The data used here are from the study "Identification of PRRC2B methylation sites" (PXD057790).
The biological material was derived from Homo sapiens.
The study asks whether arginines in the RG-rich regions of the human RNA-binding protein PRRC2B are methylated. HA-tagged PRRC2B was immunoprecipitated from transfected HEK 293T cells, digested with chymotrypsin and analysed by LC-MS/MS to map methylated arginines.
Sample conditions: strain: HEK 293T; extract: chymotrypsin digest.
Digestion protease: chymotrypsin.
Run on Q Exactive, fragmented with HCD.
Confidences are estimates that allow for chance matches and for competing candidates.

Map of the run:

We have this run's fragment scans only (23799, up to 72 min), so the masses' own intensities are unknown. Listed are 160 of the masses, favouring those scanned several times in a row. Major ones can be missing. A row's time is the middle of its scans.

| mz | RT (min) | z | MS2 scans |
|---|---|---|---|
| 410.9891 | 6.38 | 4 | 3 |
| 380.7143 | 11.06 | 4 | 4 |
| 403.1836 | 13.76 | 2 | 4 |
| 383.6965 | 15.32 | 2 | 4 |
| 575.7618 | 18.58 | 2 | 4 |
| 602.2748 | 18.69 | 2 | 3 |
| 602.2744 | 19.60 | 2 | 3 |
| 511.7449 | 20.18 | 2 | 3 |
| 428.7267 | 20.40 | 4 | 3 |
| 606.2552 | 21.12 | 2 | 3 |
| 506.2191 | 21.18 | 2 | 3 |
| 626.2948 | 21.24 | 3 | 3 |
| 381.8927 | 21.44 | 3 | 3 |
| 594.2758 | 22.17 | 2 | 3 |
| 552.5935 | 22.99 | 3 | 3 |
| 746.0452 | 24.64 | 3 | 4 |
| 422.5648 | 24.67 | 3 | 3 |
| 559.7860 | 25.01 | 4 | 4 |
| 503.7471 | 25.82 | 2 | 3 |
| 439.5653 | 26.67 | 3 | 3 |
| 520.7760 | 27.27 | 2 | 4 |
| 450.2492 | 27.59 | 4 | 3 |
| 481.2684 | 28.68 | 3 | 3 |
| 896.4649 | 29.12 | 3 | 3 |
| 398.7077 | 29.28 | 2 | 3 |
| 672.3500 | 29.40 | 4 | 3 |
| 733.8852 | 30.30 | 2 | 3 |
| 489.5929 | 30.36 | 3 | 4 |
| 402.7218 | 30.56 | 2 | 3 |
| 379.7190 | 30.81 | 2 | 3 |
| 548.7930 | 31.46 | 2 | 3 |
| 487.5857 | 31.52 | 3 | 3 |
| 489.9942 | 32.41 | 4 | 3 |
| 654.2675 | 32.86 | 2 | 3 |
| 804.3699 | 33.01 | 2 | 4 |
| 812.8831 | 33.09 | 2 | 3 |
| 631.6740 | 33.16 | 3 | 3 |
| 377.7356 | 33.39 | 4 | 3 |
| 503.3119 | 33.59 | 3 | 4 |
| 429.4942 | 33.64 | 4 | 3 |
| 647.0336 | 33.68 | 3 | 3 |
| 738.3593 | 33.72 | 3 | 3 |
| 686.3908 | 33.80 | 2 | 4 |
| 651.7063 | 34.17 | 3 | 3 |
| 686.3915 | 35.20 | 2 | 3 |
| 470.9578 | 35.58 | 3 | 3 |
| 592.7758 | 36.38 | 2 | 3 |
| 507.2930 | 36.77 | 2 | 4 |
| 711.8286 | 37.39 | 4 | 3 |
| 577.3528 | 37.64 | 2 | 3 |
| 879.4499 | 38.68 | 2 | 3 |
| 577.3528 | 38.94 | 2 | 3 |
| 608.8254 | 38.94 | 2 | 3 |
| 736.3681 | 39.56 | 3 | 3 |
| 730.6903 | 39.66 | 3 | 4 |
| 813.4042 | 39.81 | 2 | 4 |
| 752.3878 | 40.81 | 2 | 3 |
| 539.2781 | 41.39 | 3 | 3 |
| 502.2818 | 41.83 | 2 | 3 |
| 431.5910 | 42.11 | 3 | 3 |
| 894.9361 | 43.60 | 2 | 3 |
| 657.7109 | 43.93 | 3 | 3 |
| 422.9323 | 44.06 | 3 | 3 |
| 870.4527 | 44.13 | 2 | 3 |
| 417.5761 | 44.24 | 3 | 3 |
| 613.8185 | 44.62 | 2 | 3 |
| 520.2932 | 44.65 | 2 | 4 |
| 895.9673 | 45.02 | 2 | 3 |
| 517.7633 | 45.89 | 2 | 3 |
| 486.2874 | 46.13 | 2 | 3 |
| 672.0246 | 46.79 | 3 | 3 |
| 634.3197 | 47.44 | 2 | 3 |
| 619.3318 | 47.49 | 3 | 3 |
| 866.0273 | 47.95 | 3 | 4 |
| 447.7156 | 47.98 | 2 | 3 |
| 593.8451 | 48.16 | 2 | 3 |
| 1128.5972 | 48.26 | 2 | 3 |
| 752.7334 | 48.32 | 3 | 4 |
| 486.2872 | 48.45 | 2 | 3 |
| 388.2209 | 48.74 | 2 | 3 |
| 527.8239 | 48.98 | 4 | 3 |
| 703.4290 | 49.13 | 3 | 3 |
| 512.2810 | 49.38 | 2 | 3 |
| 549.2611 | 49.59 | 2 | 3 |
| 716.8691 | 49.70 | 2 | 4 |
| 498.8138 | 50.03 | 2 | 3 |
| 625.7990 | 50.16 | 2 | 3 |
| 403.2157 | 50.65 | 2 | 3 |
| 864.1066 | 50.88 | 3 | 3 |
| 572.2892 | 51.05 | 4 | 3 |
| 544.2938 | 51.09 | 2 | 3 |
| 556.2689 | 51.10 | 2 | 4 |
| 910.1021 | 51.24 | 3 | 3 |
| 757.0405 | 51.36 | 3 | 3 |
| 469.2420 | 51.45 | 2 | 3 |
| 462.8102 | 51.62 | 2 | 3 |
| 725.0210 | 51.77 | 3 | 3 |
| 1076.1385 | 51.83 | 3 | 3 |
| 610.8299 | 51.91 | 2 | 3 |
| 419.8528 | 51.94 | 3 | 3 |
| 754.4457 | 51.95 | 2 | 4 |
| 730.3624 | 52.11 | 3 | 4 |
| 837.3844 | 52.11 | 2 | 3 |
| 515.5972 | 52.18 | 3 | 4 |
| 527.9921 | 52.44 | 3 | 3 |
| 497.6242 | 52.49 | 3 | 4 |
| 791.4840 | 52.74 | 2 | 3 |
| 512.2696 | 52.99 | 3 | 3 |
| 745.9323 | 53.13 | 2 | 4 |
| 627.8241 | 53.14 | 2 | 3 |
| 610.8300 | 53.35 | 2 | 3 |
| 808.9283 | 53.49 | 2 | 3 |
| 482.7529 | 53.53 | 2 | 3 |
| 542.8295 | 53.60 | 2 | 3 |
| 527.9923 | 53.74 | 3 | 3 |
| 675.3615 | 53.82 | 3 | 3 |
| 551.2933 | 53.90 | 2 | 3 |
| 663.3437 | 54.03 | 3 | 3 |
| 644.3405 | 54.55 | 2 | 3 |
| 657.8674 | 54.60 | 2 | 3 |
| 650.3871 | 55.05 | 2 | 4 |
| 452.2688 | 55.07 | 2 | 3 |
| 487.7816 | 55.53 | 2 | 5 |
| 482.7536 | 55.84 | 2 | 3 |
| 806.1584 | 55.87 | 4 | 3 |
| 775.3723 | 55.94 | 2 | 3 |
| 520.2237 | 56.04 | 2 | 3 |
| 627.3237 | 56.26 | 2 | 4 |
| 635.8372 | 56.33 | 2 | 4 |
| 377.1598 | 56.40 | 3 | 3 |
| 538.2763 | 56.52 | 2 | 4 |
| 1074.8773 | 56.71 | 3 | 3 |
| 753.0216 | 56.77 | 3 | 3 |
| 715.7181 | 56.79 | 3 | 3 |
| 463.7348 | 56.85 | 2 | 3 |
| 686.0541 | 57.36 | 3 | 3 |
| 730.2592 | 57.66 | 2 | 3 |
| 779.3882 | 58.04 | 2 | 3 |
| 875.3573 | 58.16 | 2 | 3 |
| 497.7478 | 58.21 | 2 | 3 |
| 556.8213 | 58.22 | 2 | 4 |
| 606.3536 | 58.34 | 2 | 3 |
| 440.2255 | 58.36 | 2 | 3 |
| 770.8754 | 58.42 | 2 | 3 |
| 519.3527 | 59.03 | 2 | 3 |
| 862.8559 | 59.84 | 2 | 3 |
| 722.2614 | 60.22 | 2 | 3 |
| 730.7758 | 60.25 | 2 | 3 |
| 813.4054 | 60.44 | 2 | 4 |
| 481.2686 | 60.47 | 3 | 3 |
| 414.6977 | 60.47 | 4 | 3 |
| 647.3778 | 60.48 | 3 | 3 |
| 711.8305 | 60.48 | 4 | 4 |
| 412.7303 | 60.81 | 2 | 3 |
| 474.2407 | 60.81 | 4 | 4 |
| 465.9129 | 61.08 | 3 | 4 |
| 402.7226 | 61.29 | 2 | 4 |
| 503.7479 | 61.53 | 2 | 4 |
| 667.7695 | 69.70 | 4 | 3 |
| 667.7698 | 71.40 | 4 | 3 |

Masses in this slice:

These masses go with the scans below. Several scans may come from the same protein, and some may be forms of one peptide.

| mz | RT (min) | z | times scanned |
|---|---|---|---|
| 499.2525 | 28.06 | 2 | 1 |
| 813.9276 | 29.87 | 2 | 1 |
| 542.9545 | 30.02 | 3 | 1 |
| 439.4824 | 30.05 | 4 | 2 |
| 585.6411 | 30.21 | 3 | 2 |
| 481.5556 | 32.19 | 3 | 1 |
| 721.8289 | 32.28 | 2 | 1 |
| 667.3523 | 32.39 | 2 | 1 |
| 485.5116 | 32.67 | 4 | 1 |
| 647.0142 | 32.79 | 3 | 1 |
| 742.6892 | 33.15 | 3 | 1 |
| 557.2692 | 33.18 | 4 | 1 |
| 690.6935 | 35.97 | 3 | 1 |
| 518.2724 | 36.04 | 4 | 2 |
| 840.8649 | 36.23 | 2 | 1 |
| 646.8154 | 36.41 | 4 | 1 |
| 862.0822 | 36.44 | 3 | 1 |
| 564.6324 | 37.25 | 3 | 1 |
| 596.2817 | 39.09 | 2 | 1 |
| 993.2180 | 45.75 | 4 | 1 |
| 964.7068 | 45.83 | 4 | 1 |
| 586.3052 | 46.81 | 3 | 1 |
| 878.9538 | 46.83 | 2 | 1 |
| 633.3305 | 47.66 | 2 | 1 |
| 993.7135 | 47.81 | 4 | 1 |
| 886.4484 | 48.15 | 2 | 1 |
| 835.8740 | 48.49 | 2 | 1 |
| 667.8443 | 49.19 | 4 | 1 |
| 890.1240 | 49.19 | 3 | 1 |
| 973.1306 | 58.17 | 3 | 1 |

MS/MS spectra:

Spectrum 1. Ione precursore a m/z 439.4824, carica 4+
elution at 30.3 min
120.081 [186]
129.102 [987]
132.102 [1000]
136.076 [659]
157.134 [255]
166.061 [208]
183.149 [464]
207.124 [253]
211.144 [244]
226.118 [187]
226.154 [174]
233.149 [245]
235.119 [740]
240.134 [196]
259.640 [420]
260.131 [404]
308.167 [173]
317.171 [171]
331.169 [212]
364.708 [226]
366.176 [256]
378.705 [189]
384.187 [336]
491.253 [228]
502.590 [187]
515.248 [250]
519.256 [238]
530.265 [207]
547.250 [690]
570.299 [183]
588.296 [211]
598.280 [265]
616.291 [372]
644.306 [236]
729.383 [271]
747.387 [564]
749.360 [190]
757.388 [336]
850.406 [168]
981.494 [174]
What it could be: {"QSKGYPLPHPKSSDTL": "probable"}
From: Protein PRRC2B (PRRC2B, Q5JSZ5)
Labelled peaks: 132.102: y1; 547.250: b5-NH3; 136.076: imm(Y); 747.387: y7; 616.291: int(PKSSDT); 384.187: b4-NH3; 757.388: b7-NH3; 729.383: y7-H2O; 515.248: int(PKSSD); 233.149: y2; 644.306: b6-NH3; 491.253: y9 2+; 331.169: b6 2+; 378.705: b7-H2O 2+; 981.494: y9

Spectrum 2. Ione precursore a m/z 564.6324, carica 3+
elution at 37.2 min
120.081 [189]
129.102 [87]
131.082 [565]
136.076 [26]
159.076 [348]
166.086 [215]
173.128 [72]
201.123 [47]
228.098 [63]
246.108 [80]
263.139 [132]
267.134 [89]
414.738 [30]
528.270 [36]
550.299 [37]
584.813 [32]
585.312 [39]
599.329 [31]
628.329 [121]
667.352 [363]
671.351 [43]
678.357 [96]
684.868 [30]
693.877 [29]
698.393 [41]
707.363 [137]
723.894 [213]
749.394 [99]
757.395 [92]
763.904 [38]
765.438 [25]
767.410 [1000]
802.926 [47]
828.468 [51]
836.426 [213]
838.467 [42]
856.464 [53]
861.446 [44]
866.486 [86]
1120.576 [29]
What it could be: {"SASLGRAGGVSAQRDLF": "secure"}
From: Protein PRRC2B (PRRC2B, Q5JSZ5)
Labelled peaks: 767.410: y15 2+; 131.082: a2; 667.352: y13 2+; 159.076: b2; 166.086: y1; 723.894: y14 2+; 836.426: y7; 120.081: imm(F); 707.363: b15 2+; 749.394: y6; 678.357: y5; 757.395: b9; 246.108: b3; 173.128: int(SL-CO); 228.098: b3-H2O; 856.464: b10; 828.468: a10; 201.123: int(SL); 802.926: y16 2+; 763.904: b16 2+; 550.299: y4; 1120.576: y11

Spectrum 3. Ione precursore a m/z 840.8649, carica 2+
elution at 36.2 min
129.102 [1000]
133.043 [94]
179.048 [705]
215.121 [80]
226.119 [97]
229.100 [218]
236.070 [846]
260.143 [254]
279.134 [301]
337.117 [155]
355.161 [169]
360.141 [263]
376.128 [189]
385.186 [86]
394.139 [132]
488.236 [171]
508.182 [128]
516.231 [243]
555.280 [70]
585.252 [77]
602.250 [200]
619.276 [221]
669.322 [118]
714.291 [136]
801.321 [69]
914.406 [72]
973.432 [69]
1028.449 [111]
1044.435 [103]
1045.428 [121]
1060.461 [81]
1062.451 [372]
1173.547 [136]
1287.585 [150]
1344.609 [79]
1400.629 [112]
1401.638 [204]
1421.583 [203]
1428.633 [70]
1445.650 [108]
What it could be: {"MKPMMPQESLNGTGC[+57.0215]": "probable"}
From: Protein PRRC2B (PRRC2B, Q5JSZ5)
Labelled peaks: 236.070: y2; 179.048: y1; 1062.451: y10; 360.141: int(PMM); 260.143: b2; 619.276: b5; 229.100: int(PM); 1421.583: y13; 602.250: b5-NH3; 376.128: y4-H2O; 488.236: b4; 355.161: int(PQE); 337.117: y3; 1287.585: b11; 1173.547: b10; 714.291: int(PMMPQE); 394.139: y4; 508.182: y5; 1045.428: y10-NH3; 669.322: int(PQESLN); 1445.650: b13; 1044.435: y10-H2O; 226.119: int(PQ); 133.043: imm(C(cam)); 1060.461: b9; 1344.609: b12; 585.252: int(PMMPQ); 555.280: int(PQESL); 1428.633: b13-NH3; 973.432: b8

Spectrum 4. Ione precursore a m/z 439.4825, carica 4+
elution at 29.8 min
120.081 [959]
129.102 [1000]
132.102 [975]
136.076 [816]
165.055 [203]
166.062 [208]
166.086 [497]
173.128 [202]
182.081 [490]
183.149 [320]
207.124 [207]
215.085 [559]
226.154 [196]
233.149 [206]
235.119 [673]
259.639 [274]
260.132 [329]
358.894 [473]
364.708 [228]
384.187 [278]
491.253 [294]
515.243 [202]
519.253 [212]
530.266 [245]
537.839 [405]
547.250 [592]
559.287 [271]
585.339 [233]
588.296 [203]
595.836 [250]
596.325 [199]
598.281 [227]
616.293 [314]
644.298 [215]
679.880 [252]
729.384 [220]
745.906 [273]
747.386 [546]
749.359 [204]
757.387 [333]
The same precursor as scan 1 and at about the same time. The peaks in common include that scan's y1, y2, y7 and y9 2+.
What it could be: {"QSKGYPLPHPKSSDTL": "probable"}
From: Protein PRRC2B (PRRC2B, Q5JSZ5)
Labelled peaks: 132.102: y1; 136.076: imm(Y); 547.250: b5-NH3; 747.386: y7; 757.387: b7-NH3; 616.293: int(PKSSDT); 491.253: y9 2+; 384.187: b4-NH3; 729.384: y7-H2O; 644.298: b6-NH3; 233.149: y2; 515.243: int(PKSSD); 596.325: y11 2+

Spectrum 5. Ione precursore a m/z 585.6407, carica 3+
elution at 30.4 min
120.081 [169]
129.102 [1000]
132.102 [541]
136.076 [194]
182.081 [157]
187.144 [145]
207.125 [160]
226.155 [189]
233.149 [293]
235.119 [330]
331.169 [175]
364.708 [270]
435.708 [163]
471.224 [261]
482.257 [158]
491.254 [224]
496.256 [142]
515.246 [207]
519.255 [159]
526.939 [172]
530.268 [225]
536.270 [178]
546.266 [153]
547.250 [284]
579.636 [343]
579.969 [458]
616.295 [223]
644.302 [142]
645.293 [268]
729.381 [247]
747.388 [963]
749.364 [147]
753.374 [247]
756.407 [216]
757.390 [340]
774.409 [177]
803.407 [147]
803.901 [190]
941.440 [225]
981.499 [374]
Same neutral mass as scan 1, in a different charge state and at about the same time. Recurring here: that scan's b6 2+, y1, y2, y7, y9 and y9 2+.
What it could be: {"QSKGYPLPHPKSSDTL": "probable"}
From: Protein PRRC2B (PRRC2B, Q5JSZ5)
Labelled peaks: 747.388: y7; 132.102: y1; 579.969: p-NH3 3+; 981.499: y9; 579.636: p-H2O 3+; 757.390: b7-NH3; 235.119: int(PH); 233.149: y2; 547.250: b5-NH3; 729.381: y7-H2O; 753.374: b14-NH3 2+; 491.254: y9 2+; 616.295: int(PKSSDT); 756.407: b7-H2O; 515.246: int(PKSSD); 136.076: imm(Y); 803.901: b15-NH3 2+; 226.155: int(PK); 774.409: b7; 331.169: b6 2+; 207.125: int(PH-CO); 546.266: b5-H2O; 803.407: b15-H2O 2+; 644.302: b6-NH3; 496.256: b9-NH3 2+

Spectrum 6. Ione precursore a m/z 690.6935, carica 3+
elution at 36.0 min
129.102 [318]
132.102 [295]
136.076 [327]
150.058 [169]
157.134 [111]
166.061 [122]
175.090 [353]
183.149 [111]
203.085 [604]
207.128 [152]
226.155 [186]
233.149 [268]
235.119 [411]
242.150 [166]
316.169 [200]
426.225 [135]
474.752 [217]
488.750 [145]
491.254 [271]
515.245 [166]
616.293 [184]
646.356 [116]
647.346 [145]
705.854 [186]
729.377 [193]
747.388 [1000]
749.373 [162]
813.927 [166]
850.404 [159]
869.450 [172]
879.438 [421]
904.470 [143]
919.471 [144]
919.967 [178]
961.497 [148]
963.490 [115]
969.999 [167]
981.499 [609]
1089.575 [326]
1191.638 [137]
Relative to scan 4, the neutral mass is about 315.16 Da heavier. Shared peaks include scan 4's y1, y2, y7 and y9 2+.
What it could be: {"MALQSKGYPLPHPKSSDTL": "secure"}
From: Protein PRRC2B (PRRC2B, Q5JSZ5)
Labelled peaks: 747.388: y7; 981.499: y9; 203.085: b2; 879.438: b8; 235.119: int(PH); 175.090: a2; 136.076: imm(Y); 1089.575: b10; 132.102: y1; 491.254: y9 2+; 233.149: y2; 316.169: b3; 729.377: y7-H2O; 226.155: int(PK); 616.293: int(PKSSDT); 919.967: b17 2+ isotope; 869.450: y16-NH3 2+; 969.999: b18 2+; 242.150: int(LQ); 515.245: int(PKSSD); 813.927: y15 2+; 961.497: y18-NH3 2+; 488.750: b9 2+; 919.471: b17 2+; 1191.638: y11; 963.490: y9-H2O

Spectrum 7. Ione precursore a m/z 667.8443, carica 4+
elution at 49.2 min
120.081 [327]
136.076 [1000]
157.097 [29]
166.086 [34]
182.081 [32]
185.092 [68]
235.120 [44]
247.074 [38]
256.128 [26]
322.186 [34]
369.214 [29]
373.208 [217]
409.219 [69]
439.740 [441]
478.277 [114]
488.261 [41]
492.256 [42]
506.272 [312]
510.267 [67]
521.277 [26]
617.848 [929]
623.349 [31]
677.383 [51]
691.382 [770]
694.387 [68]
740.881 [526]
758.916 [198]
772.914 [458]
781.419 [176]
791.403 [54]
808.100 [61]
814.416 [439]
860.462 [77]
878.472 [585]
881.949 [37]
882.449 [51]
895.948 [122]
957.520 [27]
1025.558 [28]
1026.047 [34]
What it could be: {"MDPRITPTRTPVDFYPSALHPSGL": "probable"}
From: Protein PRRC2B (PRRC2B, Q5JSZ5)
Labelled peaks: 136.076: imm(Y); 878.472: y9; 740.881: b13 2+; 439.740: y9 2+; 814.416: b14 2+; 120.081: imm(F); 506.272: int(PSALH); 373.208: y4; 781.419: y8; 895.948: b15 2+; 860.462: y9-H2O; 409.219: int(SALH); 185.092: int(PS); 694.387: y7; 510.267: y5; 808.100: y22 3+; 235.120: int(HP); 492.256: y5-H2O; 247.074: b2; 322.186: int(ALH); 623.349: y6; 369.214: int(PSAL); 157.097: int(PS-CO); 521.277: y10 2+; 256.128: int(PSA)

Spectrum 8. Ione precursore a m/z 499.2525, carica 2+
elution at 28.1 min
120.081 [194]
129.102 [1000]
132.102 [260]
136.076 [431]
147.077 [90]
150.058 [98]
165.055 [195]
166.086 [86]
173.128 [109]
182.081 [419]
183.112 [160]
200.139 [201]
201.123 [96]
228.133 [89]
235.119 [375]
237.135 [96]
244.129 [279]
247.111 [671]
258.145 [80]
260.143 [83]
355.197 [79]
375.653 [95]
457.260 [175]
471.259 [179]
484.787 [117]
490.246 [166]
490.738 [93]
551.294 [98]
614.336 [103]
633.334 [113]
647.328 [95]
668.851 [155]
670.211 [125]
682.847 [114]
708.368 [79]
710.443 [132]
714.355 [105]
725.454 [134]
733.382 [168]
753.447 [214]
What it could be: not identified

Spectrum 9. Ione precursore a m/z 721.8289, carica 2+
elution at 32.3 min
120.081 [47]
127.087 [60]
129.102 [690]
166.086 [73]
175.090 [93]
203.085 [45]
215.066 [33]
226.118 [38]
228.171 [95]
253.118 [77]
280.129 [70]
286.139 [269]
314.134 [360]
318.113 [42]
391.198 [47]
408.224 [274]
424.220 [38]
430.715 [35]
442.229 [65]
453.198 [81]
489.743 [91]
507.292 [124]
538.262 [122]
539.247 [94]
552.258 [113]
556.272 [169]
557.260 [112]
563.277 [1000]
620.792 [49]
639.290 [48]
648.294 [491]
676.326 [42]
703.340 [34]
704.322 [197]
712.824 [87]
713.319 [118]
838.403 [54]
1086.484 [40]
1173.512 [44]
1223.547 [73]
What it could be: {"AMDMRVRNESSF": "secure"}
From: Protein PRRC2B (PRRC2B, Q5JSZ5)
Labelled peaks: 563.277: y9 2+; 704.322: b6; 713.319: p-NH3 2+; 552.258: b9 2+; 175.090: a2; 712.824: p-H2O 2+; 253.118: y2; 1223.547: y10-NH3; 166.086: y1; 838.403: y7; 620.792: y10 2+; 639.290: b11 2+; 120.081: imm(F); 203.085: b2; 1173.512: b10-NH3; 318.113: b3; 676.326: a6; 1086.484: b9-NH3; 430.715: b7 2+

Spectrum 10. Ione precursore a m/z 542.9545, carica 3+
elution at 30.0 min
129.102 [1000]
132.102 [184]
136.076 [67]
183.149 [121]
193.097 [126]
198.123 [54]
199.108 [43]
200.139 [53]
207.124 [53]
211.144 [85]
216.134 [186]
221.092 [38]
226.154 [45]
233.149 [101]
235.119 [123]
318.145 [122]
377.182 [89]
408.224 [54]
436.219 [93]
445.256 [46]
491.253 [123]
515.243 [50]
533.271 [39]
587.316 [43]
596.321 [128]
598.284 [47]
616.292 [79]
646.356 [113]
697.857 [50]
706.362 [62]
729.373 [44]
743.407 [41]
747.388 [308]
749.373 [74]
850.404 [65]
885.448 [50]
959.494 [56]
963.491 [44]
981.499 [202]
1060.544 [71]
Against scan 5, this peptide measures about 128.06 Da lighter. The peaks in common include that scan's y1, y2, y7, y9 and y9 2+. Moved by the same mass: scan 5's b7 to 646.356 (b6 here).
What it could be: {"SKGYPLPHPKSSDTL": "secure"}
From: Protein PRRC2B (PRRC2B, Q5JSZ5)
Labelled peaks: 747.388: y7; 981.499: y9; 216.134: b2; 132.102: y1; 596.321: y11 2+; 193.097: int(GY-CO); 491.253: y9 2+; 235.119: int(PH); 318.145: int(GYP); 183.149: int(PL-CO); 646.356: b6; 233.149: y2; 436.219: b4; 211.144: int(PL); 616.292: int(PKSSDT); 136.076: imm(Y); 706.362: y13 2+; 408.224: a4; 198.123: b2-H2O; 207.124: int(PH-CO); 515.243: int(PKSSD); 697.857: b13 2+; 445.256: int(PLPH); 226.154: int(PK); 963.491: y9-H2O; 729.373: y7-H2O; 587.316: y11-H2O 2+; 199.108: b2-NH3; 743.407: b7; 533.271: b5; 221.092: int(GY)

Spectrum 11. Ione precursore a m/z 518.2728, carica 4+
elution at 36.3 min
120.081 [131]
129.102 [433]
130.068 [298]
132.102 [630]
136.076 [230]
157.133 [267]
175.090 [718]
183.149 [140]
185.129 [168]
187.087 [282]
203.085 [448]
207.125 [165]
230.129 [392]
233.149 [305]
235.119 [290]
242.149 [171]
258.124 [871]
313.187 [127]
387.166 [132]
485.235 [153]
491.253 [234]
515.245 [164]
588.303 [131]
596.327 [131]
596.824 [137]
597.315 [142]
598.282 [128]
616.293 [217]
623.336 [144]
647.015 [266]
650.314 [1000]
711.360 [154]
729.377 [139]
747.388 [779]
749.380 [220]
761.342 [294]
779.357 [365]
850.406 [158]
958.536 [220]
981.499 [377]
The same neutral mass as scan 6, in a different charge state and at about the same time. The peaks in common include scan 6's b2, y1, y2, y7, y9 and y9 2+.
What it could be: {"MALQSKGYPLPHPKSSDTL": "probable"}
From: Protein PRRC2B (PRRC2B, Q5JSZ5)
Labelled peaks: 747.388: y7; 175.090: a2; 132.102: y1; 203.085: b2; 981.499: y9; 233.149: y2; 647.015: y18 3+; 491.253: y9 2+; 136.076: imm(Y); 616.293: int(PKSSDT); 515.245: int(PKSSD); 623.336: y17 3+; 729.377: y7-H2O; 596.824: y11 2+ isotope; 596.327: y11 2+; 313.187: int(ALQ)

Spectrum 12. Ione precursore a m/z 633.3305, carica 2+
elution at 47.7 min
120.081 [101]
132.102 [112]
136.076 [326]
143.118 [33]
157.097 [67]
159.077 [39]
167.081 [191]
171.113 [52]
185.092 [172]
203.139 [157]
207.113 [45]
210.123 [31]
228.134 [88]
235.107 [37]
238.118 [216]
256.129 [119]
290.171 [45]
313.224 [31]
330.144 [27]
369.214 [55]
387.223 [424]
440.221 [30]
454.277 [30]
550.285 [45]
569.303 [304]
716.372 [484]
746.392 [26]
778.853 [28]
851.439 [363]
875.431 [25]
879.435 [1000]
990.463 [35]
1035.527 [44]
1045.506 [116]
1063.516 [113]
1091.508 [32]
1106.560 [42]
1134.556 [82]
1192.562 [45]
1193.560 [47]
What it could be: {"RTPVDFYPSAL": "secure"}
From: Protein PRRC2B (PRRC2B, Q5JSZ5)
Labelled peaks: 879.435: b7; 716.372: b6; 387.223: y4; 851.439: a7; 136.076: imm(Y); 569.303: b5; 238.118: int(PSA-H2O); 167.081: int(PS-H2O); 185.092: int(PS); 203.139: y2; 256.129: int(PSA); 1045.506: b9-H2O; 1063.516: b9; 132.102: y1; 120.081: imm(F); 1134.556: b10; 157.097: int(PS-CO); 369.214: y4-H2O; 550.285: y5; 290.171: y3; 1035.527: a9; 1106.560: a10; 159.077: int(SA); 440.221: b7 2+; 454.277: b4

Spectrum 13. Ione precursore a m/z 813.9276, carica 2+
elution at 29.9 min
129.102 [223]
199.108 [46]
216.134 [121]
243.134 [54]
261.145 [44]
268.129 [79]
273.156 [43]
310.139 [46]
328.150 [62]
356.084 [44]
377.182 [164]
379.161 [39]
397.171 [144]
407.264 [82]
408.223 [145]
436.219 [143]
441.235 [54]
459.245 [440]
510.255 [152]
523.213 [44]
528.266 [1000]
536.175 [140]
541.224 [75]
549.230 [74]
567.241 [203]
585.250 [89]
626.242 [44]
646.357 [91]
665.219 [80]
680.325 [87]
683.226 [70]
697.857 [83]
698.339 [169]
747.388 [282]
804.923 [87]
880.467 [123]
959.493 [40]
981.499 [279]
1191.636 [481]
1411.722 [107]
Same neutral mass as scan 10, at another charge and at about the same time. The peaks in common include that scan's b2, b4, b6, b13 2+, y7 and y9.
What it could be: {"SKGYPLPHPKSSDTL": "probable"}
From: Protein PRRC2B (PRRC2B, Q5JSZ5)
Labelled peaks: 1191.636: y11; 747.388: y7; 981.499: y9; 408.223: a4; 436.219: b4; 880.467: b8; 216.134: b2; 1411.722: y13; 646.357: b6; 804.923: p-H2O 2+; 697.857: b13 2+; 199.108: b2-NH3; 273.156: b3

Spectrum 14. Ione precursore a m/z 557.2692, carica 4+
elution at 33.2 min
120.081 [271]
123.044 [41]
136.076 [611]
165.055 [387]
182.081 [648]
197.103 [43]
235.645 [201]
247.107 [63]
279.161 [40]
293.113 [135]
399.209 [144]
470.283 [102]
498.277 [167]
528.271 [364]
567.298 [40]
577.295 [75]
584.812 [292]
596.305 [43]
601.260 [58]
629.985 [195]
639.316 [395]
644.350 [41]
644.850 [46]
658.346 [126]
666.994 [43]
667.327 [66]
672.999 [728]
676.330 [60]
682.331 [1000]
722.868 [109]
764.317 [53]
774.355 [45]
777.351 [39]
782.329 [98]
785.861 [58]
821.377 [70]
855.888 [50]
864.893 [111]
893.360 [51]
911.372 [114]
What it could be: {"GRAGGVSAQRDLFEERGEEY": "secure"}
From: Protein PRRC2B (PRRC2B, Q5JSZ5)
Labelled peaks: 682.331: b19 3+; 182.081: y1; 136.076: imm(Y); 639.316: b18 3+; 528.271: b11 2+; 584.812: b12 2+; 120.081: imm(F); 498.277: b6; 399.209: b5; 293.113: y2-H2O; 658.346: b13 2+; 911.372: y7; 864.893: y14 2+; 722.868: b14 2+; 470.283: a6; 782.329: y6; 577.295: b16 3+; 821.377: y13 2+; 785.861: y12 2+; 764.317: y6-H2O; 893.360: y7-H2O; 855.888: y14-H2O 2+; 197.103: b2-NH3; 596.305: b17 3+; 567.298: b7-H2O; 777.351: y12-NH3 2+

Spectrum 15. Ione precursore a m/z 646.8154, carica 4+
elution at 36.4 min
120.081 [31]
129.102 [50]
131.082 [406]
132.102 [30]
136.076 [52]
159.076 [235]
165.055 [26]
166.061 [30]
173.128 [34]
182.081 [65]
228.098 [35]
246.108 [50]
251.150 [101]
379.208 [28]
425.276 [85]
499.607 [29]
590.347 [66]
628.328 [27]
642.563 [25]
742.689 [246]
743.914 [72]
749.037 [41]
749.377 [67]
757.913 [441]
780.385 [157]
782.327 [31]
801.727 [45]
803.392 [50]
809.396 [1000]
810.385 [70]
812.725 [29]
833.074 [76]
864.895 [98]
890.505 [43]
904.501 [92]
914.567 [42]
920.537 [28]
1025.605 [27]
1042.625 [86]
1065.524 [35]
Against scan 14, this peptide measures about 358.18 Da heavier. The peaks in common include scan 14's y1, y6 and y14 2+. Moved by the same mass, divided by the ion's charge: scan 14's b19 3+ to 801.727 (b23 3+ here).
What it could be: {"SASLGRAGGVSAQRDLFEERGEEY": "probable"}
From: Protein PRRC2B (PRRC2B, Q5JSZ5)
Labelled peaks: 809.396: y22 3+; 131.082: a2; 742.689: y20 3+; 159.076: b2; 780.385: y21 3+; 864.895: y14 2+; 833.074: y23 3+; 182.081: y1; 136.076: imm(Y); 246.108: b3; 801.727: b23 3+; 228.098: b3-H2O; 120.081: imm(F); 782.327: y6; 642.563: p-NH3 4+

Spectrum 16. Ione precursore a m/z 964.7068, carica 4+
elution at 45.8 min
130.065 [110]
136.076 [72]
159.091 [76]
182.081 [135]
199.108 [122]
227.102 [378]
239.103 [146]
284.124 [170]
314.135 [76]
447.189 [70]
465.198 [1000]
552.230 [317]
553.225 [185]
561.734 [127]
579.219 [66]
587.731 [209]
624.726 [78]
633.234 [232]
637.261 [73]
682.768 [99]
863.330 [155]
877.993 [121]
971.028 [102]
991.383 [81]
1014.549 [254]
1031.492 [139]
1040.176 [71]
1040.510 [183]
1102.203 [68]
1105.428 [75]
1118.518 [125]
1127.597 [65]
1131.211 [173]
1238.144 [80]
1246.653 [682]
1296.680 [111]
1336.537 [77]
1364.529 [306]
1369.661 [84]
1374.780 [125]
What it could be: {"GTGC[+57.0215]RSEDQNC[+57.0215]VPPLQERKVTPIDSPPVWSPEGY": "probable"}
From: Protein PRRC2B (PRRC2B, Q5JSZ5)
Labelled peaks: 465.198: y4; 1246.653: y22 2+; 227.102: int(PE); 552.230: y5; 1364.529: b12; 633.234: b11 2+; 553.225: b10 2+; 1040.510: b28 3+ isotope; 1131.211: b30 3+; 284.124: int(PEG); 863.330: b8; 239.103: y2; 1031.492: y9; 182.081: y1; 1118.518: y10; 199.108: int(TP); 682.768: b12 2+; 1369.661: b24 2+; 991.383: b9; 1238.144: y22-NH3 2+; 624.726: b11-NH3 2+; 1336.537: a12; 314.135: int(SPE); 159.091: imm(W); 1105.428: b10; 136.076: imm(Y); 1040.176: b28 3+; 447.189: y4-H2O; 1102.203: b29 3+

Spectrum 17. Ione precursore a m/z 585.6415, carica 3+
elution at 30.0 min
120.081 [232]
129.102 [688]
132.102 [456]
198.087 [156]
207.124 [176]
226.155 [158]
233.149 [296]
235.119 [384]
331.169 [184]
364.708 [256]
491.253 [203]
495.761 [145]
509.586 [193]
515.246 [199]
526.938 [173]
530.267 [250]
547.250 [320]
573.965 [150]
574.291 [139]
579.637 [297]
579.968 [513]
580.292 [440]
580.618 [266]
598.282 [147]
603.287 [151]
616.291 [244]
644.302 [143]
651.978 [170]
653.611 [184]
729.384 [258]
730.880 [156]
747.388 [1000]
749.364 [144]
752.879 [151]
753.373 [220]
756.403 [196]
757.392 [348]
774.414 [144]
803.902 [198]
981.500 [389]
The same neutral mass as scan 4, in a different charge state and at about the same time. The peaks in common include that scan's y1, y2, y7 and y9 2+.
What it could be: {"QSKGYPLPHPKSSDTL": "probable"}
From: Protein PRRC2B (PRRC2B, Q5JSZ5)
Labelled peaks: 747.388: y7; 579.968: p-NH3 3+; 132.102: y1; 981.500: y9; 235.119: int(PH); 757.392: b7-NH3; 547.250: b5-NH3; 579.637: p-H2O 3+; 233.149: y2; 729.384: y7-H2O; 616.291: int(PKSSDT); 753.373: b14-NH3 2+; 491.253: y9 2+; 515.246: int(PKSSD); 803.902: b15-NH3 2+; 756.403: b7-H2O; 331.169: b6 2+; 207.124: int(PH-CO); 226.155: int(PK); 198.087: b2-H2O; 752.879: b14-H2O 2+; 495.761: b9-H2O 2+; 774.414: b7; 644.302: b6-NH3

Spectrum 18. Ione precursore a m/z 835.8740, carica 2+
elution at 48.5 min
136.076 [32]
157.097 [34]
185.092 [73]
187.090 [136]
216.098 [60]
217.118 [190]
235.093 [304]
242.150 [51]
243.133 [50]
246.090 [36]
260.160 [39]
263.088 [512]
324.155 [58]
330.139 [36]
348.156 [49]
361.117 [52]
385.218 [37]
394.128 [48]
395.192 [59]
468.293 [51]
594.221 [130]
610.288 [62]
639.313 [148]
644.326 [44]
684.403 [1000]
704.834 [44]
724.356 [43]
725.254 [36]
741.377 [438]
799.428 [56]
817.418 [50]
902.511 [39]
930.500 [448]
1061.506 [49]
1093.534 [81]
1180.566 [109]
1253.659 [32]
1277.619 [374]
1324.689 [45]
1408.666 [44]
What it could be: {"MMMPSYMDPRITPT": "secure"}
From: Protein PRRC2B (PRRC2B, Q5JSZ5)
Labelled peaks: 684.403: y6; 263.088: b2; 1277.619: y11; 235.093: a2; 217.118: y2; 639.313: y11 2+; 594.221: int(PSYMD); 1180.566: y10; 1093.534: y9; 185.092: int(PS); 799.428: y7; 468.293: int(PRIT); 348.156: int(PSY); 394.128: b3; 704.834: y12 2+; 1408.666: y12; 157.097: int(PS-CO); 136.076: imm(Y)

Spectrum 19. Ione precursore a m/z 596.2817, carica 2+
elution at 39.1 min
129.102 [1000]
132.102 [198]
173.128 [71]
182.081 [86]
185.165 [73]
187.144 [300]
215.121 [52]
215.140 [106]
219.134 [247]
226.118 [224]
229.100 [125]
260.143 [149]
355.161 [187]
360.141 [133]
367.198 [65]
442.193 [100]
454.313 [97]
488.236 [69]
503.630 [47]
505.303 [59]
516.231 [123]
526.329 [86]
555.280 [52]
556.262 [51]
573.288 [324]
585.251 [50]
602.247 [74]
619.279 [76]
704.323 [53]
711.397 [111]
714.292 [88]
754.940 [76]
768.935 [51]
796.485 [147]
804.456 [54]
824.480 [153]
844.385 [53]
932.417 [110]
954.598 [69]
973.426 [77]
Compared with scan 3, the neutral mass is about 489.17 Da lighter. Recurring here: that scan's b2, b4, b5 and b8. Shifted by that mass: that scan's y10 to 573.288 (y5 here), y13 to 932.417 (y8 here).
What it could be: {"MKPMMPQESL": "secure"}
From: Protein PRRC2B (PRRC2B, Q5JSZ5)
Labelled peaks: 573.288: y5; 219.134: y2; 132.102: y1; 355.161: int(PQE); 260.143: b2; 360.141: int(PMM); 932.417: y8; 442.193: int(PQES); 714.292: int(PMMPQE); 973.426: b8; 619.279: b5; 602.247: b5-NH3; 488.236: b4; 844.385: b7; 704.323: y6; 555.280: y5-H2O; 556.262: y5-NH3; 585.251: int(PMMPQ)

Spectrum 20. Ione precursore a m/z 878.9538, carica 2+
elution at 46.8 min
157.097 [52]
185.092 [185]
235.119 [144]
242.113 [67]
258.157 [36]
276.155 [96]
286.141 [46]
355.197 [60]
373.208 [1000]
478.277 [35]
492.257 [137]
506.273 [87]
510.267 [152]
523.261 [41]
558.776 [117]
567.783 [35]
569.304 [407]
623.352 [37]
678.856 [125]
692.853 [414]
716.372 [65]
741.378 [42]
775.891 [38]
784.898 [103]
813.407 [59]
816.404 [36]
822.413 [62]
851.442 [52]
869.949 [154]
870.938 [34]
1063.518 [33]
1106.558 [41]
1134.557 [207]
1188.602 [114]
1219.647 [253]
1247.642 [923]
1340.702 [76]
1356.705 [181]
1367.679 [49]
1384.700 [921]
Relative to scan 12, this peptide measures about 491.25 Da heavier. Shared peaks include scan 12's b5, b6, b9 and b10. Shifted by that mass: scan 12's y1 to 623.352 (y6 here).
What it could be: {"RTPVDFYPSALHPSGL": "secure"}
From: Protein PRRC2B (PRRC2B, Q5JSZ5)
Labelled peaks: 373.208: y4; 1247.642: b11; 1384.700: b12; 692.853: b12 2+; 569.304: b5; 1219.647: a11; 1134.557: b10; 185.092: int(PS); 1356.705: a12; 869.949: p-H2O 2+; 510.267: y5; 235.119: int(HP); 492.257: y5-H2O; 558.776: b10-H2O 2+; 1188.602: y11; 784.898: b14 2+; 276.155: y3; 506.273: int(PSALH); 242.113: int(PSG); 716.372: b6; 355.197: y4-H2O; 813.407: b15 2+; 157.097: int(PS-CO); 1367.679: b12-NH3; 741.378: b13 2+; 1106.558: a10; 523.261: b9-H2O 2+; 775.891: b14-H2O 2+; 623.352: y6; 258.157: b2; 567.783: b10 2+; 1063.518: b9

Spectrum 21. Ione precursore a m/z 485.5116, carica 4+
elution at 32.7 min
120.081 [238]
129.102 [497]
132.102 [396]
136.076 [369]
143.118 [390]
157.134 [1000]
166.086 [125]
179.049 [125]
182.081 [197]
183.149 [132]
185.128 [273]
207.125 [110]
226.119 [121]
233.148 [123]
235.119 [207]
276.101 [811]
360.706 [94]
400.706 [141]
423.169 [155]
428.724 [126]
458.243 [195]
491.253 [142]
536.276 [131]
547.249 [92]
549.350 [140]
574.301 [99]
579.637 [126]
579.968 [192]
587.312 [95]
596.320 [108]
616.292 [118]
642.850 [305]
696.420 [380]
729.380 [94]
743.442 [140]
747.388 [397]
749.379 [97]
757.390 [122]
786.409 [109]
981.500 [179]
Compared with scan 6, the neutral mass is about 131.04 Da lighter. The peaks in common include that scan's y1, y2, y7, y9 and y9 2+. Moved by the same mass: that scan's b3 to 185.128 (b2 here).
What it could be: {"ALQSKGYPLPHPKSSDTL": "probable"}
From: Protein PRRC2B (PRRC2B, Q5JSZ5)
Labelled peaks: 157.134: a2; 747.388: y7; 132.102: y1; 136.076: imm(Y); 185.128: b2; 981.500: y9; 491.253: y9 2+; 233.148: y2; 616.292: int(PKSSDT); 596.320: y11 2+; 587.312: y11-H2O 2+; 729.380: y7-H2O

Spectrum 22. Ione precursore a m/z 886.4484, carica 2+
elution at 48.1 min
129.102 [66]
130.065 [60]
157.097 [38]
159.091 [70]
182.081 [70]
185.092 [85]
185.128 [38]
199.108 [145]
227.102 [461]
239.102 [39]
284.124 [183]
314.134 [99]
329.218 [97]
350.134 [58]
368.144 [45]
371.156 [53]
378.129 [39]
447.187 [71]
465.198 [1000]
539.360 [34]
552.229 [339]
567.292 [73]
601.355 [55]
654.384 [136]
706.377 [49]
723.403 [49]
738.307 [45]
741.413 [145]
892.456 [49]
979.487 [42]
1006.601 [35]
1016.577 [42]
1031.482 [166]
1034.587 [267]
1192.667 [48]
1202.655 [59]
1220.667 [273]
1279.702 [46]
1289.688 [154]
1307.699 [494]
Against scan 16, this peptide measures about 2083.92 Da lighter. Shared peaks include that scan's y1, y2, y4, y5 and y9.
What it could be: {"KVTPIDSPPVWSPEGY": "secure"}
From: Protein PRRC2B (PRRC2B, Q5JSZ5)
Labelled peaks: 465.198: y4; 1307.699: b12; 227.102: int(PE); 552.229: y5; 1220.667: b11; 1034.587: b10; 284.124: int(PEG); 1031.482: y9; 1289.688: b12-H2O; 199.108: int(TP); 741.413: b7; 654.384: b6; 314.134: int(SPE); 329.218: b3; 185.092: int(SP); 567.292: int(PPVWS); 447.187: y4-H2O; 182.081: y1; 159.091: imm(W); 1202.655: b11-H2O; 350.134: y3-H2O; 371.156: int(SPEG); 723.403: b7-H2O; 1192.667: a11; 1279.702: a12; 368.144: y3; 738.307: y6; 1016.577: b10-H2O; 239.102: y2; 157.097: int(SP-CO); 539.360: b5

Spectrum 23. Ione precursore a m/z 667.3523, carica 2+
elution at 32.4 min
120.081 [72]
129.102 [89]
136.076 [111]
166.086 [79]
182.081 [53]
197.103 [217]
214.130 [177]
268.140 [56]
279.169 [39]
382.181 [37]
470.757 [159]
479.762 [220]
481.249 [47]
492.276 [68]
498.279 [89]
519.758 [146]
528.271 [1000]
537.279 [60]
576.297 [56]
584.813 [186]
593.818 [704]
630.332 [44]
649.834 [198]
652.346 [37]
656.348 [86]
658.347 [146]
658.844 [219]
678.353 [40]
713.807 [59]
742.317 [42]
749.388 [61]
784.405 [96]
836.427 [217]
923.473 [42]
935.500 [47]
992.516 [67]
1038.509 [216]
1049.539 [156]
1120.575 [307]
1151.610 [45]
Compared with scan 2, the neutral mass is about 358.19 Da lighter. The peaks in common include that scan's y1, y5, y6, y7 and y11. Shifted by that mass, divided by the ion's charge: that scan's b10 to 498.279 (b6 here), b15 2+ to 528.271 (b11 2+ here), b16 2+ to 584.813 (b12 2+ here).
What it could be: {"GRAGGVSAQRDLF": "secure"}
From: Protein PRRC2B (PRRC2B, Q5JSZ5)
Labelled peaks: 528.271: b11 2+; 1120.575: y11; 658.844: p-NH3 2+; 836.427: y7; 197.103: b2-NH3; 1038.509: b11-NH3; 584.813: b12 2+; 214.130: b2; 470.757: b10 2+; 1049.539: y10; 658.347: p-H2O 2+; 519.758: b11-NH3 2+; 784.405: b9; 498.279: b6; 656.348: b8; 166.086: y1; 120.081: imm(F); 992.516: y9; 749.388: y6; 576.297: b12-NH3 2+; 268.140: b3-NH3; 935.500: y8; 481.249: b6-NH3; 630.332: y12-NH3 2+; 923.473: b10-NH3; 678.353: y5; 279.169: y2; 382.181: b5-NH3

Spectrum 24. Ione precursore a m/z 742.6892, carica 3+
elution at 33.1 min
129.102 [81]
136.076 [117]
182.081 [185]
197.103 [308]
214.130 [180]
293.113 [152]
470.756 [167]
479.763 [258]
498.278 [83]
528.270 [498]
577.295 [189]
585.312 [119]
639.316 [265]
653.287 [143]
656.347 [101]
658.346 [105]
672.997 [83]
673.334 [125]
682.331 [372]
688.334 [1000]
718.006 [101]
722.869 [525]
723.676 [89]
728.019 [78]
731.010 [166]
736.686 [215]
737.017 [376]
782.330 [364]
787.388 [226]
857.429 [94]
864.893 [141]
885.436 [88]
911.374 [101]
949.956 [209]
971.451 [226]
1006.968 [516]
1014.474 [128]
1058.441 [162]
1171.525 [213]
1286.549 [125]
Same neutral mass as scan 14, at another charge and at about the same time. The peaks in common include scan 14's b6, b11 2+, b13 2+, b14 2+, y1, y6, y7 and y14 2+.
What it could be: {"GRAGGVSAQRDLFEERGEEY": "secure"}
From: Protein PRRC2B (PRRC2B, Q5JSZ5)
Labelled peaks: 722.869: b14 2+; 1006.968: y18 2+; 528.270: b11 2+; 737.017: p-NH3 3+; 782.330: y6; 197.103: b2-NH3; 639.316: b8-NH3; 971.451: y17 2+; 787.388: b15 2+; 736.686: p-H2O 3+; 1171.525: y9; 949.956: b18-NH3 2+; 182.081: y1; 214.130: b2; 470.756: b10 2+; 1058.441: y8; 293.113: y2-H2O; 653.287: y5; 864.893: y14 2+; 1014.474: b19-NH3 2+; 1286.549: y10; 585.312: b7; 136.076: imm(Y); 658.346: b13 2+; 656.347: b8; 911.374: y7; 885.436: b17-NH3 2+; 498.278: b6

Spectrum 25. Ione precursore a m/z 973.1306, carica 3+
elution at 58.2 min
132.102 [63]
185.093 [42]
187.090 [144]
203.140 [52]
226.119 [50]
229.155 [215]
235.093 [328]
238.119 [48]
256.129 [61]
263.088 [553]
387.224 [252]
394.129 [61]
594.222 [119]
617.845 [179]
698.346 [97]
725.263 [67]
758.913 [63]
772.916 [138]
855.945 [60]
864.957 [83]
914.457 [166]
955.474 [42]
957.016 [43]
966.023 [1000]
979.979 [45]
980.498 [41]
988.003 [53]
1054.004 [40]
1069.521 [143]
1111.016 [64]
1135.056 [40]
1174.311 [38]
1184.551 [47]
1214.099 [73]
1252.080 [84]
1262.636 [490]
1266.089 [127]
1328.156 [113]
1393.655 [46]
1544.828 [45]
Compared with scan 18, this peptide measures about 1246.64 Da heavier. The peaks in common include that scan's b2 and b3. Moved by the same mass, divided by the ion's charge: scan 18's y11 2+ to 1262.636 (y22 2+ here), y12 2+ to 1328.156 (y23 2+ here).
What it could be: {"MMMPSYMDPRITPTRTPVDFYPSAL": "probable"}
From: Protein PRRC2B (PRRC2B, Q5JSZ5)
Labelled peaks: 966.023: y17 2+; 263.088: b2; 1262.636: y22 2+; 235.093: a2; 387.224: y4; 1266.089: b21 2+; 594.222: int(PSYMD); 1328.156: y23 2+; 1214.099: y21 2+; 1111.016: b19 2+; 132.102: y1; 256.129: int(PSA); 394.129: b3; 203.140: y2; 238.119: int(PSA-H2O); 1184.551: b20 2+; 1393.655: b24 2+; 957.016: y17-H2O 2+; 185.093: int(PS)

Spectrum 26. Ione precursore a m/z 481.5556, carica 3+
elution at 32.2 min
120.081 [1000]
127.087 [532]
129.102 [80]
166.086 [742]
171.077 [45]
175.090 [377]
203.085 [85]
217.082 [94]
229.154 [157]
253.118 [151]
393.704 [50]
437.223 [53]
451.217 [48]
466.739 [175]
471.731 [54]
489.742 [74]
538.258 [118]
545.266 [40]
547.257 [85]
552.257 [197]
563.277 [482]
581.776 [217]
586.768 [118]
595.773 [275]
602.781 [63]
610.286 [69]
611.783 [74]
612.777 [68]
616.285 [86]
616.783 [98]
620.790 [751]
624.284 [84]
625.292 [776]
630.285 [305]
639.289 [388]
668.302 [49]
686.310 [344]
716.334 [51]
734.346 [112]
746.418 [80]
Same neutral mass as scan 9, in a different charge state and at about the same time. The peaks in common include that scan's b2, b9 2+, b11 2+, y1, y2, y9 2+ and y10 2+.
What it could be: {"AMDMRVRNESSF": "secure"}
From: Protein PRRC2B (PRRC2B, Q5JSZ5)
Labelled peaks: 120.081: imm(F); 620.790: y10 2+; 166.086: y1; 563.277: y9 2+; 639.289: b11 2+; 175.090: a2; 686.310: y11 2+; 630.285: b11-H2O 2+; 595.773: b10 2+; 552.257: b9 2+; 253.118: y2; 586.768: b10-H2O 2+; 217.082: int(ES); 203.085: b2; 611.783: y10-H2O 2+

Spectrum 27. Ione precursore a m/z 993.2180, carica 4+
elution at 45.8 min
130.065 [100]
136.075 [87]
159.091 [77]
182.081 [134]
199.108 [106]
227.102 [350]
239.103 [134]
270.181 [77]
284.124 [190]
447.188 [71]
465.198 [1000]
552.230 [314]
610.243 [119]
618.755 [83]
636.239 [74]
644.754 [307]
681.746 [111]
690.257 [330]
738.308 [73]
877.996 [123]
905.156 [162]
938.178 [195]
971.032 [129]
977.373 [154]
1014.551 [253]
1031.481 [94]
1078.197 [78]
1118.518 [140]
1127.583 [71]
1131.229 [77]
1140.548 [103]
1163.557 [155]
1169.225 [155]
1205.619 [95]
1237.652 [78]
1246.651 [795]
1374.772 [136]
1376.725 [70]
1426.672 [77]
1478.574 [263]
Relative to scan 16, this peptide measures about 114.04 Da heavier. The peaks in common include scan 16's y1, y2, y4, y5, y9, y10 and y22 2+. Shifted by that mass, divided by the ion's charge: scan 16's b8 to 977.373 (b9 here), b10 2+ to 610.243 (b11 2+ here), b11 2+ to 690.257 (b12 2+ here), b12 to 1478.574 (b13 here), b24 2+ to 1426.672 (b25 2+ here).
What it could be: {"NGTGC[+57.0215]RSEDQNC[+57.0215]VPPLQERKVTPIDSPPVWSPEGY": "probable"}
From: Protein PRRC2B (PRRC2B, Q5JSZ5)
Labelled peaks: 465.198: y4; 1246.651: y22 2+; 227.102: int(PE); 690.257: b12 2+; 552.230: y5; 1478.574: b13; 284.124: int(PEG); 1169.225: b31 3+; 977.373: b9; 1118.518: y10; 239.103: y2; 182.081: y1; 610.243: b11 2+; 681.746: b12-NH3 2+; 199.108: int(TP); 1031.481: y9; 136.075: imm(Y); 1078.197: b29 3+; 159.091: imm(W); 1426.672: b25 2+; 738.308: y6; 447.188: y4-H2O

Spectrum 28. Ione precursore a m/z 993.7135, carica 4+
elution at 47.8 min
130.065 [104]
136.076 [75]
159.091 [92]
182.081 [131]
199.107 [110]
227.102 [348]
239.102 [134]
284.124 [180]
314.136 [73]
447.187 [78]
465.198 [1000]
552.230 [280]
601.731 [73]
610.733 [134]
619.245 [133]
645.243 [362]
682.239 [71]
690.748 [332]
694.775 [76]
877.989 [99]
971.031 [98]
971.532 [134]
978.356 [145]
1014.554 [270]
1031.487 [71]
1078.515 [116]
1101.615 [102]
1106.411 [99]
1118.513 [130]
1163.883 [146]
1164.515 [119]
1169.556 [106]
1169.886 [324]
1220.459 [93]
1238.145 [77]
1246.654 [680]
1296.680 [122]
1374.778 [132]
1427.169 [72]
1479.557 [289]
What it could be: {"N[+0.9840]GTGC[+57.0215]RSEDQNC[+57.0215]VPPLQERKVTPIDSPPVWSPEGY with an M+1 precursor": "probable"}
From: Protein PRRC2B (PRRC2B, Q5JSZ5)
Labelled peaks: 465.198: y4; 1246.654: y22 2+; 227.102: int(PE); 690.748: b12 2+; 1169.886: b31 3+ isotope; 1479.557: b13; 552.230: y5; 284.124: int(PEG); 978.356: b9; 610.733: b11 2+; 239.102: y2; 182.081: y1; 1118.513: y10; 1164.515: b20 2+; 1078.515: b29 3+; 199.107: int(TP); 1169.556: b31 3+; 1106.411: b10; 1220.459: b11; 159.091: imm(W); 447.187: y4-H2O; 136.076: imm(Y); 601.731: b11-H2O 2+; 314.136: int(SPE); 1427.169: b25 2+; 682.239: b12-NH3 2+; 1031.487: y9

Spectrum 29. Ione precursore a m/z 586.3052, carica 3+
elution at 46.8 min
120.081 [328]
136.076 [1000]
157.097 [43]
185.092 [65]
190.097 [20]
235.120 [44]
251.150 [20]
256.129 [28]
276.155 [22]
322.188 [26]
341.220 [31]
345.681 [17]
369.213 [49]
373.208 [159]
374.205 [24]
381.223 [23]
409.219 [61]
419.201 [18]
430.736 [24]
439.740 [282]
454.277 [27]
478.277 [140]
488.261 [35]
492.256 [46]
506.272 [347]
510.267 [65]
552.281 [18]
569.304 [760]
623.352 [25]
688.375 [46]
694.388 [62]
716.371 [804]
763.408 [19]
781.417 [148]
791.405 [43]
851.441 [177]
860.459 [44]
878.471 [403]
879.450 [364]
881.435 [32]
Same neutral mass as scan 20, in a different charge state and at about the same time. The peaks in common include that scan's b5, b6, y3, y4, y5 and y6.
What it could be: {"RTPVDFYPSALHPSGL": "secure"}
From: Protein PRRC2B (PRRC2B, Q5JSZ5)
Labelled peaks: 136.076: imm(Y); 716.371: b6; 569.304: b5; 878.471: y9; 506.272: int(PSALH); 120.081: imm(F); 439.740: y9 2+; 373.208: y4; 781.417: y8; 510.267: y5; 185.092: int(PS); 694.388: y7; 409.219: int(SALH); 369.213: int(PSAL); 688.375: a6; 492.256: y5-H2O; 235.120: int(HP); 860.459: y9-H2O; 157.097: int(PS-CO); 256.129: int(PSA); 454.277: b4; 322.188: int(ALH); 623.352: y6; 430.736: y9-H2O 2+; 276.155: y3; 251.150: int(LH); 763.408: y8-H2O; 552.281: b5-NH3

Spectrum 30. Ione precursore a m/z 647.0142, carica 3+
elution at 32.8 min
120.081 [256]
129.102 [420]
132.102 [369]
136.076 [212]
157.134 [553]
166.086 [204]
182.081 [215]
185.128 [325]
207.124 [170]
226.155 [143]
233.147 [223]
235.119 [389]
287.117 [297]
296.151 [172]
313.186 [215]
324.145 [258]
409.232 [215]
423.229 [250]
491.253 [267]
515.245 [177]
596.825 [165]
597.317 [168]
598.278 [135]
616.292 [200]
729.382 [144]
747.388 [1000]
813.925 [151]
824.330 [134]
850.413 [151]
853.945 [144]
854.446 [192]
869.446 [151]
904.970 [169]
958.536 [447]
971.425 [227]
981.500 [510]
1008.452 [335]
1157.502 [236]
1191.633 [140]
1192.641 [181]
Same neutral mass as scan 21, in a different charge state and at about the same time. Shared peaks include scan 21's b2, y1, y2, y7, y9 and y9 2+.
What it could be: {"ALQSKGYPLPHPKSSDTL": "probable"}
From: Protein PRRC2B (PRRC2B, Q5JSZ5)
Labelled peaks: 747.388: y7; 157.134: a2; 981.500: y9; 958.536: b9; 235.119: int(PH); 132.102: y1; 185.128: b2; 491.253: y9 2+; 423.229: b8 2+; 233.147: y2; 313.186: b3; 136.076: imm(Y); 616.292: int(PKSSDT); 854.446: b16 2+ isotope; 1192.641: b11; 515.245: int(PKSSD); 207.124: int(PH-CO); 596.825: b11 2+; 869.446: y16-NH3 2+; 813.925: y15 2+; 853.945: b16 2+; 729.382: y7-H2O; 226.155: int(PK); 1191.633: y11

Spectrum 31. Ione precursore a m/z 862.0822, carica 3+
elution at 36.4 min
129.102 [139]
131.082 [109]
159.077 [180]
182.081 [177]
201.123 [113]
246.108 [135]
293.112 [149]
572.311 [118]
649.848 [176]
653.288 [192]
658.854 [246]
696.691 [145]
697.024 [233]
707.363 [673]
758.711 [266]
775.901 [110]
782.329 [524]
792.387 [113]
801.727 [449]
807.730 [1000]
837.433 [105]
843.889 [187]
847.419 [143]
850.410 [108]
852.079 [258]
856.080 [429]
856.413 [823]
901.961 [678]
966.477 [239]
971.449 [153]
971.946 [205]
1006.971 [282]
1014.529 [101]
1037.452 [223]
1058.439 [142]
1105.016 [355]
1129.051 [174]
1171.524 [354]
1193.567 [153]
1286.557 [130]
The same neutral mass as scan 15, in a different charge state and at about the same time. Recurring here: that scan's b2, b3, y1 and y6.
What it could be: {"SASLGRAGGVSAQRDLFEERGEEY": "secure"}
From: Protein PRRC2B (PRRC2B, Q5JSZ5)
Labelled peaks: 856.413: p-NH3 3+; 901.961: b18 2+; 707.363: b15 2+; 782.329: y6; 856.080: p-H2O 3+; 1105.016: y20-NH3 2+; 1171.524: y9; 1006.971: y18 2+; 966.477: b19 2+; 971.946: y17 2+ isotope; 653.288: y5; 159.077: b2; 182.081: y1; 649.848: b14 2+; 1129.051: b22-NH3 2+; 971.449: y17 2+; 1193.567: b23-NH3 2+; 293.112: y2-H2O; 1058.439: y8; 246.108: b3; 1286.557: y10; 572.311: b6; 201.123: int(SL); 131.082: a2; 837.433: b17 2+; 1014.529: b12

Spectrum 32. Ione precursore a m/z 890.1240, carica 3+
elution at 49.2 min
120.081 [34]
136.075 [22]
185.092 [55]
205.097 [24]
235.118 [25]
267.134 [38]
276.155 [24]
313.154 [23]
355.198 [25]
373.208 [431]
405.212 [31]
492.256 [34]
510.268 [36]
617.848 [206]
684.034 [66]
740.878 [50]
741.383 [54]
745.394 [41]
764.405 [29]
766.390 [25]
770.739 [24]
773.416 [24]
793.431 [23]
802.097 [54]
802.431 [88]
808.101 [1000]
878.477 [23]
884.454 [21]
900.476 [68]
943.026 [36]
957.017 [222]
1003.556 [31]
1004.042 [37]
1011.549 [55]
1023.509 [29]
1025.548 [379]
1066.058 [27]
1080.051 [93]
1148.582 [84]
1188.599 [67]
The same neutral mass as scan 7, in a different charge state and at about the same time. The peaks in common include scan 7's b13 2+, y4, y5, y9 and y22 3+.
What it could be: {"MDPRITPTRTPVDFYPSALHPSGL": "probable"}
From: Protein PRRC2B (PRRC2B, Q5JSZ5)
Labelled peaks: 808.101: y22 3+; 373.208: y4; 1080.051: b19 2+; 1148.582: b20 2+; 1188.599: y11; 741.383: y14-H2O 2+; 740.878: b13 2+; 510.268: y5; 120.081: imm(F); 492.256: y5-H2O; 1023.509: b18 2+; 355.198: y4-H2O; 276.155: y3; 878.477: y9; 136.075: imm(Y); 884.454: p-NH3 3+

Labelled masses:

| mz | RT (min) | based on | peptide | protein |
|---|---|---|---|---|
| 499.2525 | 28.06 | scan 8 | unknown | - |
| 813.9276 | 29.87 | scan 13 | SKGYPLPHPKSSDTL | PRRC2B |
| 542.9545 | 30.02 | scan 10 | SKGYPLPHPKSSDTL | PRRC2B |
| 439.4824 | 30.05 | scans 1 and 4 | QSKGYPLPHPKSSDTL | PRRC2B |
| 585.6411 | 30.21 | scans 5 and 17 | QSKGYPLPHPKSSDTL | PRRC2B |
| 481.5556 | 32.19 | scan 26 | AMDMRVRNESSF | PRRC2B |
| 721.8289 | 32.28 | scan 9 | AMDMRVRNESSF | PRRC2B |
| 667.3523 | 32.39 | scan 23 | GRAGGVSAQRDLF | PRRC2B |
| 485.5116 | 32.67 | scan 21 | ALQSKGYPLPHPKSSDTL | PRRC2B |
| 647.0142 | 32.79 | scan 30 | ALQSKGYPLPHPKSSDTL | PRRC2B |
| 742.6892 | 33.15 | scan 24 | GRAGGVSAQRDLFEERGEEY | PRRC2B |
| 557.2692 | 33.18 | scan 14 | GRAGGVSAQRDLFEERGEEY | PRRC2B |
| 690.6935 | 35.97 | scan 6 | MALQSKGYPLPHPKSSDTL | PRRC2B |
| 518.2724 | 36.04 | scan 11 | MALQSKGYPLPHPKSSDTL | PRRC2B |
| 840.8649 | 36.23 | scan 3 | MKPMMPQESLNGTGC[+57.0215] | PRRC2B |
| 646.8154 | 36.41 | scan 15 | SASLGRAGGVSAQRDLFEERGEEY | PRRC2B |
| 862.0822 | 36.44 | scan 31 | SASLGRAGGVSAQRDLFEERGEEY | PRRC2B |
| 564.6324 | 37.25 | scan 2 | SASLGRAGGVSAQRDLF | PRRC2B |
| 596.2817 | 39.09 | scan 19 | MKPMMPQESL | PRRC2B |
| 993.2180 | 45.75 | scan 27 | NGTGC[+57.0215]RSEDQNC[+57.0215]VPPLQERKVTPIDSPPVWSPEGY | PRRC2B |
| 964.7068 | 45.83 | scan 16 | GTGC[+57.0215]RSEDQNC[+57.0215]VPPLQERKVTPIDSPPVWSPEGY | PRRC2B |
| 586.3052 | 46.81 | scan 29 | RTPVDFYPSALHPSGL | PRRC2B |
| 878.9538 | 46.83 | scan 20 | RTPVDFYPSALHPSGL | PRRC2B |
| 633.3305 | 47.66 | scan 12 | RTPVDFYPSAL | PRRC2B |
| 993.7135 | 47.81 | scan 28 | N[+0.9840]GTGC[+57.0215]RSEDQNC[+57.0215]VPPLQERKVTPIDSPPVWSPEGY with an M+1 precursor | PRRC2B |
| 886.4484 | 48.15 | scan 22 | KVTPIDSPPVWSPEGY | PRRC2B |
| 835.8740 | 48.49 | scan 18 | MMMPSYMDPRITPT | PRRC2B |
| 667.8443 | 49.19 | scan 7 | MDPRITPTRTPVDFYPSALHPSGL | PRRC2B |
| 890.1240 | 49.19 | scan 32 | MDPRITPTRTPVDFYPSALHPSGL | PRRC2B |
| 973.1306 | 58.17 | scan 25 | MMMPSYMDPRITPTRTPVDFYPSAL | PRRC2B |

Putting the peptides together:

- Scans 1, 2, 3, 4, 5, 6, 7, 9, 10, 11, 12, 13, 14, 15, 16, 17, 18, 19, 20, 21, 22, 23, 24, 25, 26, 27, 28, 29, 30, 31 and 32: 19 peptides of Protein PRRC2B (PRRC2B, Q5JSZ5). These scans cover residues 675-804 of its 2229 residues.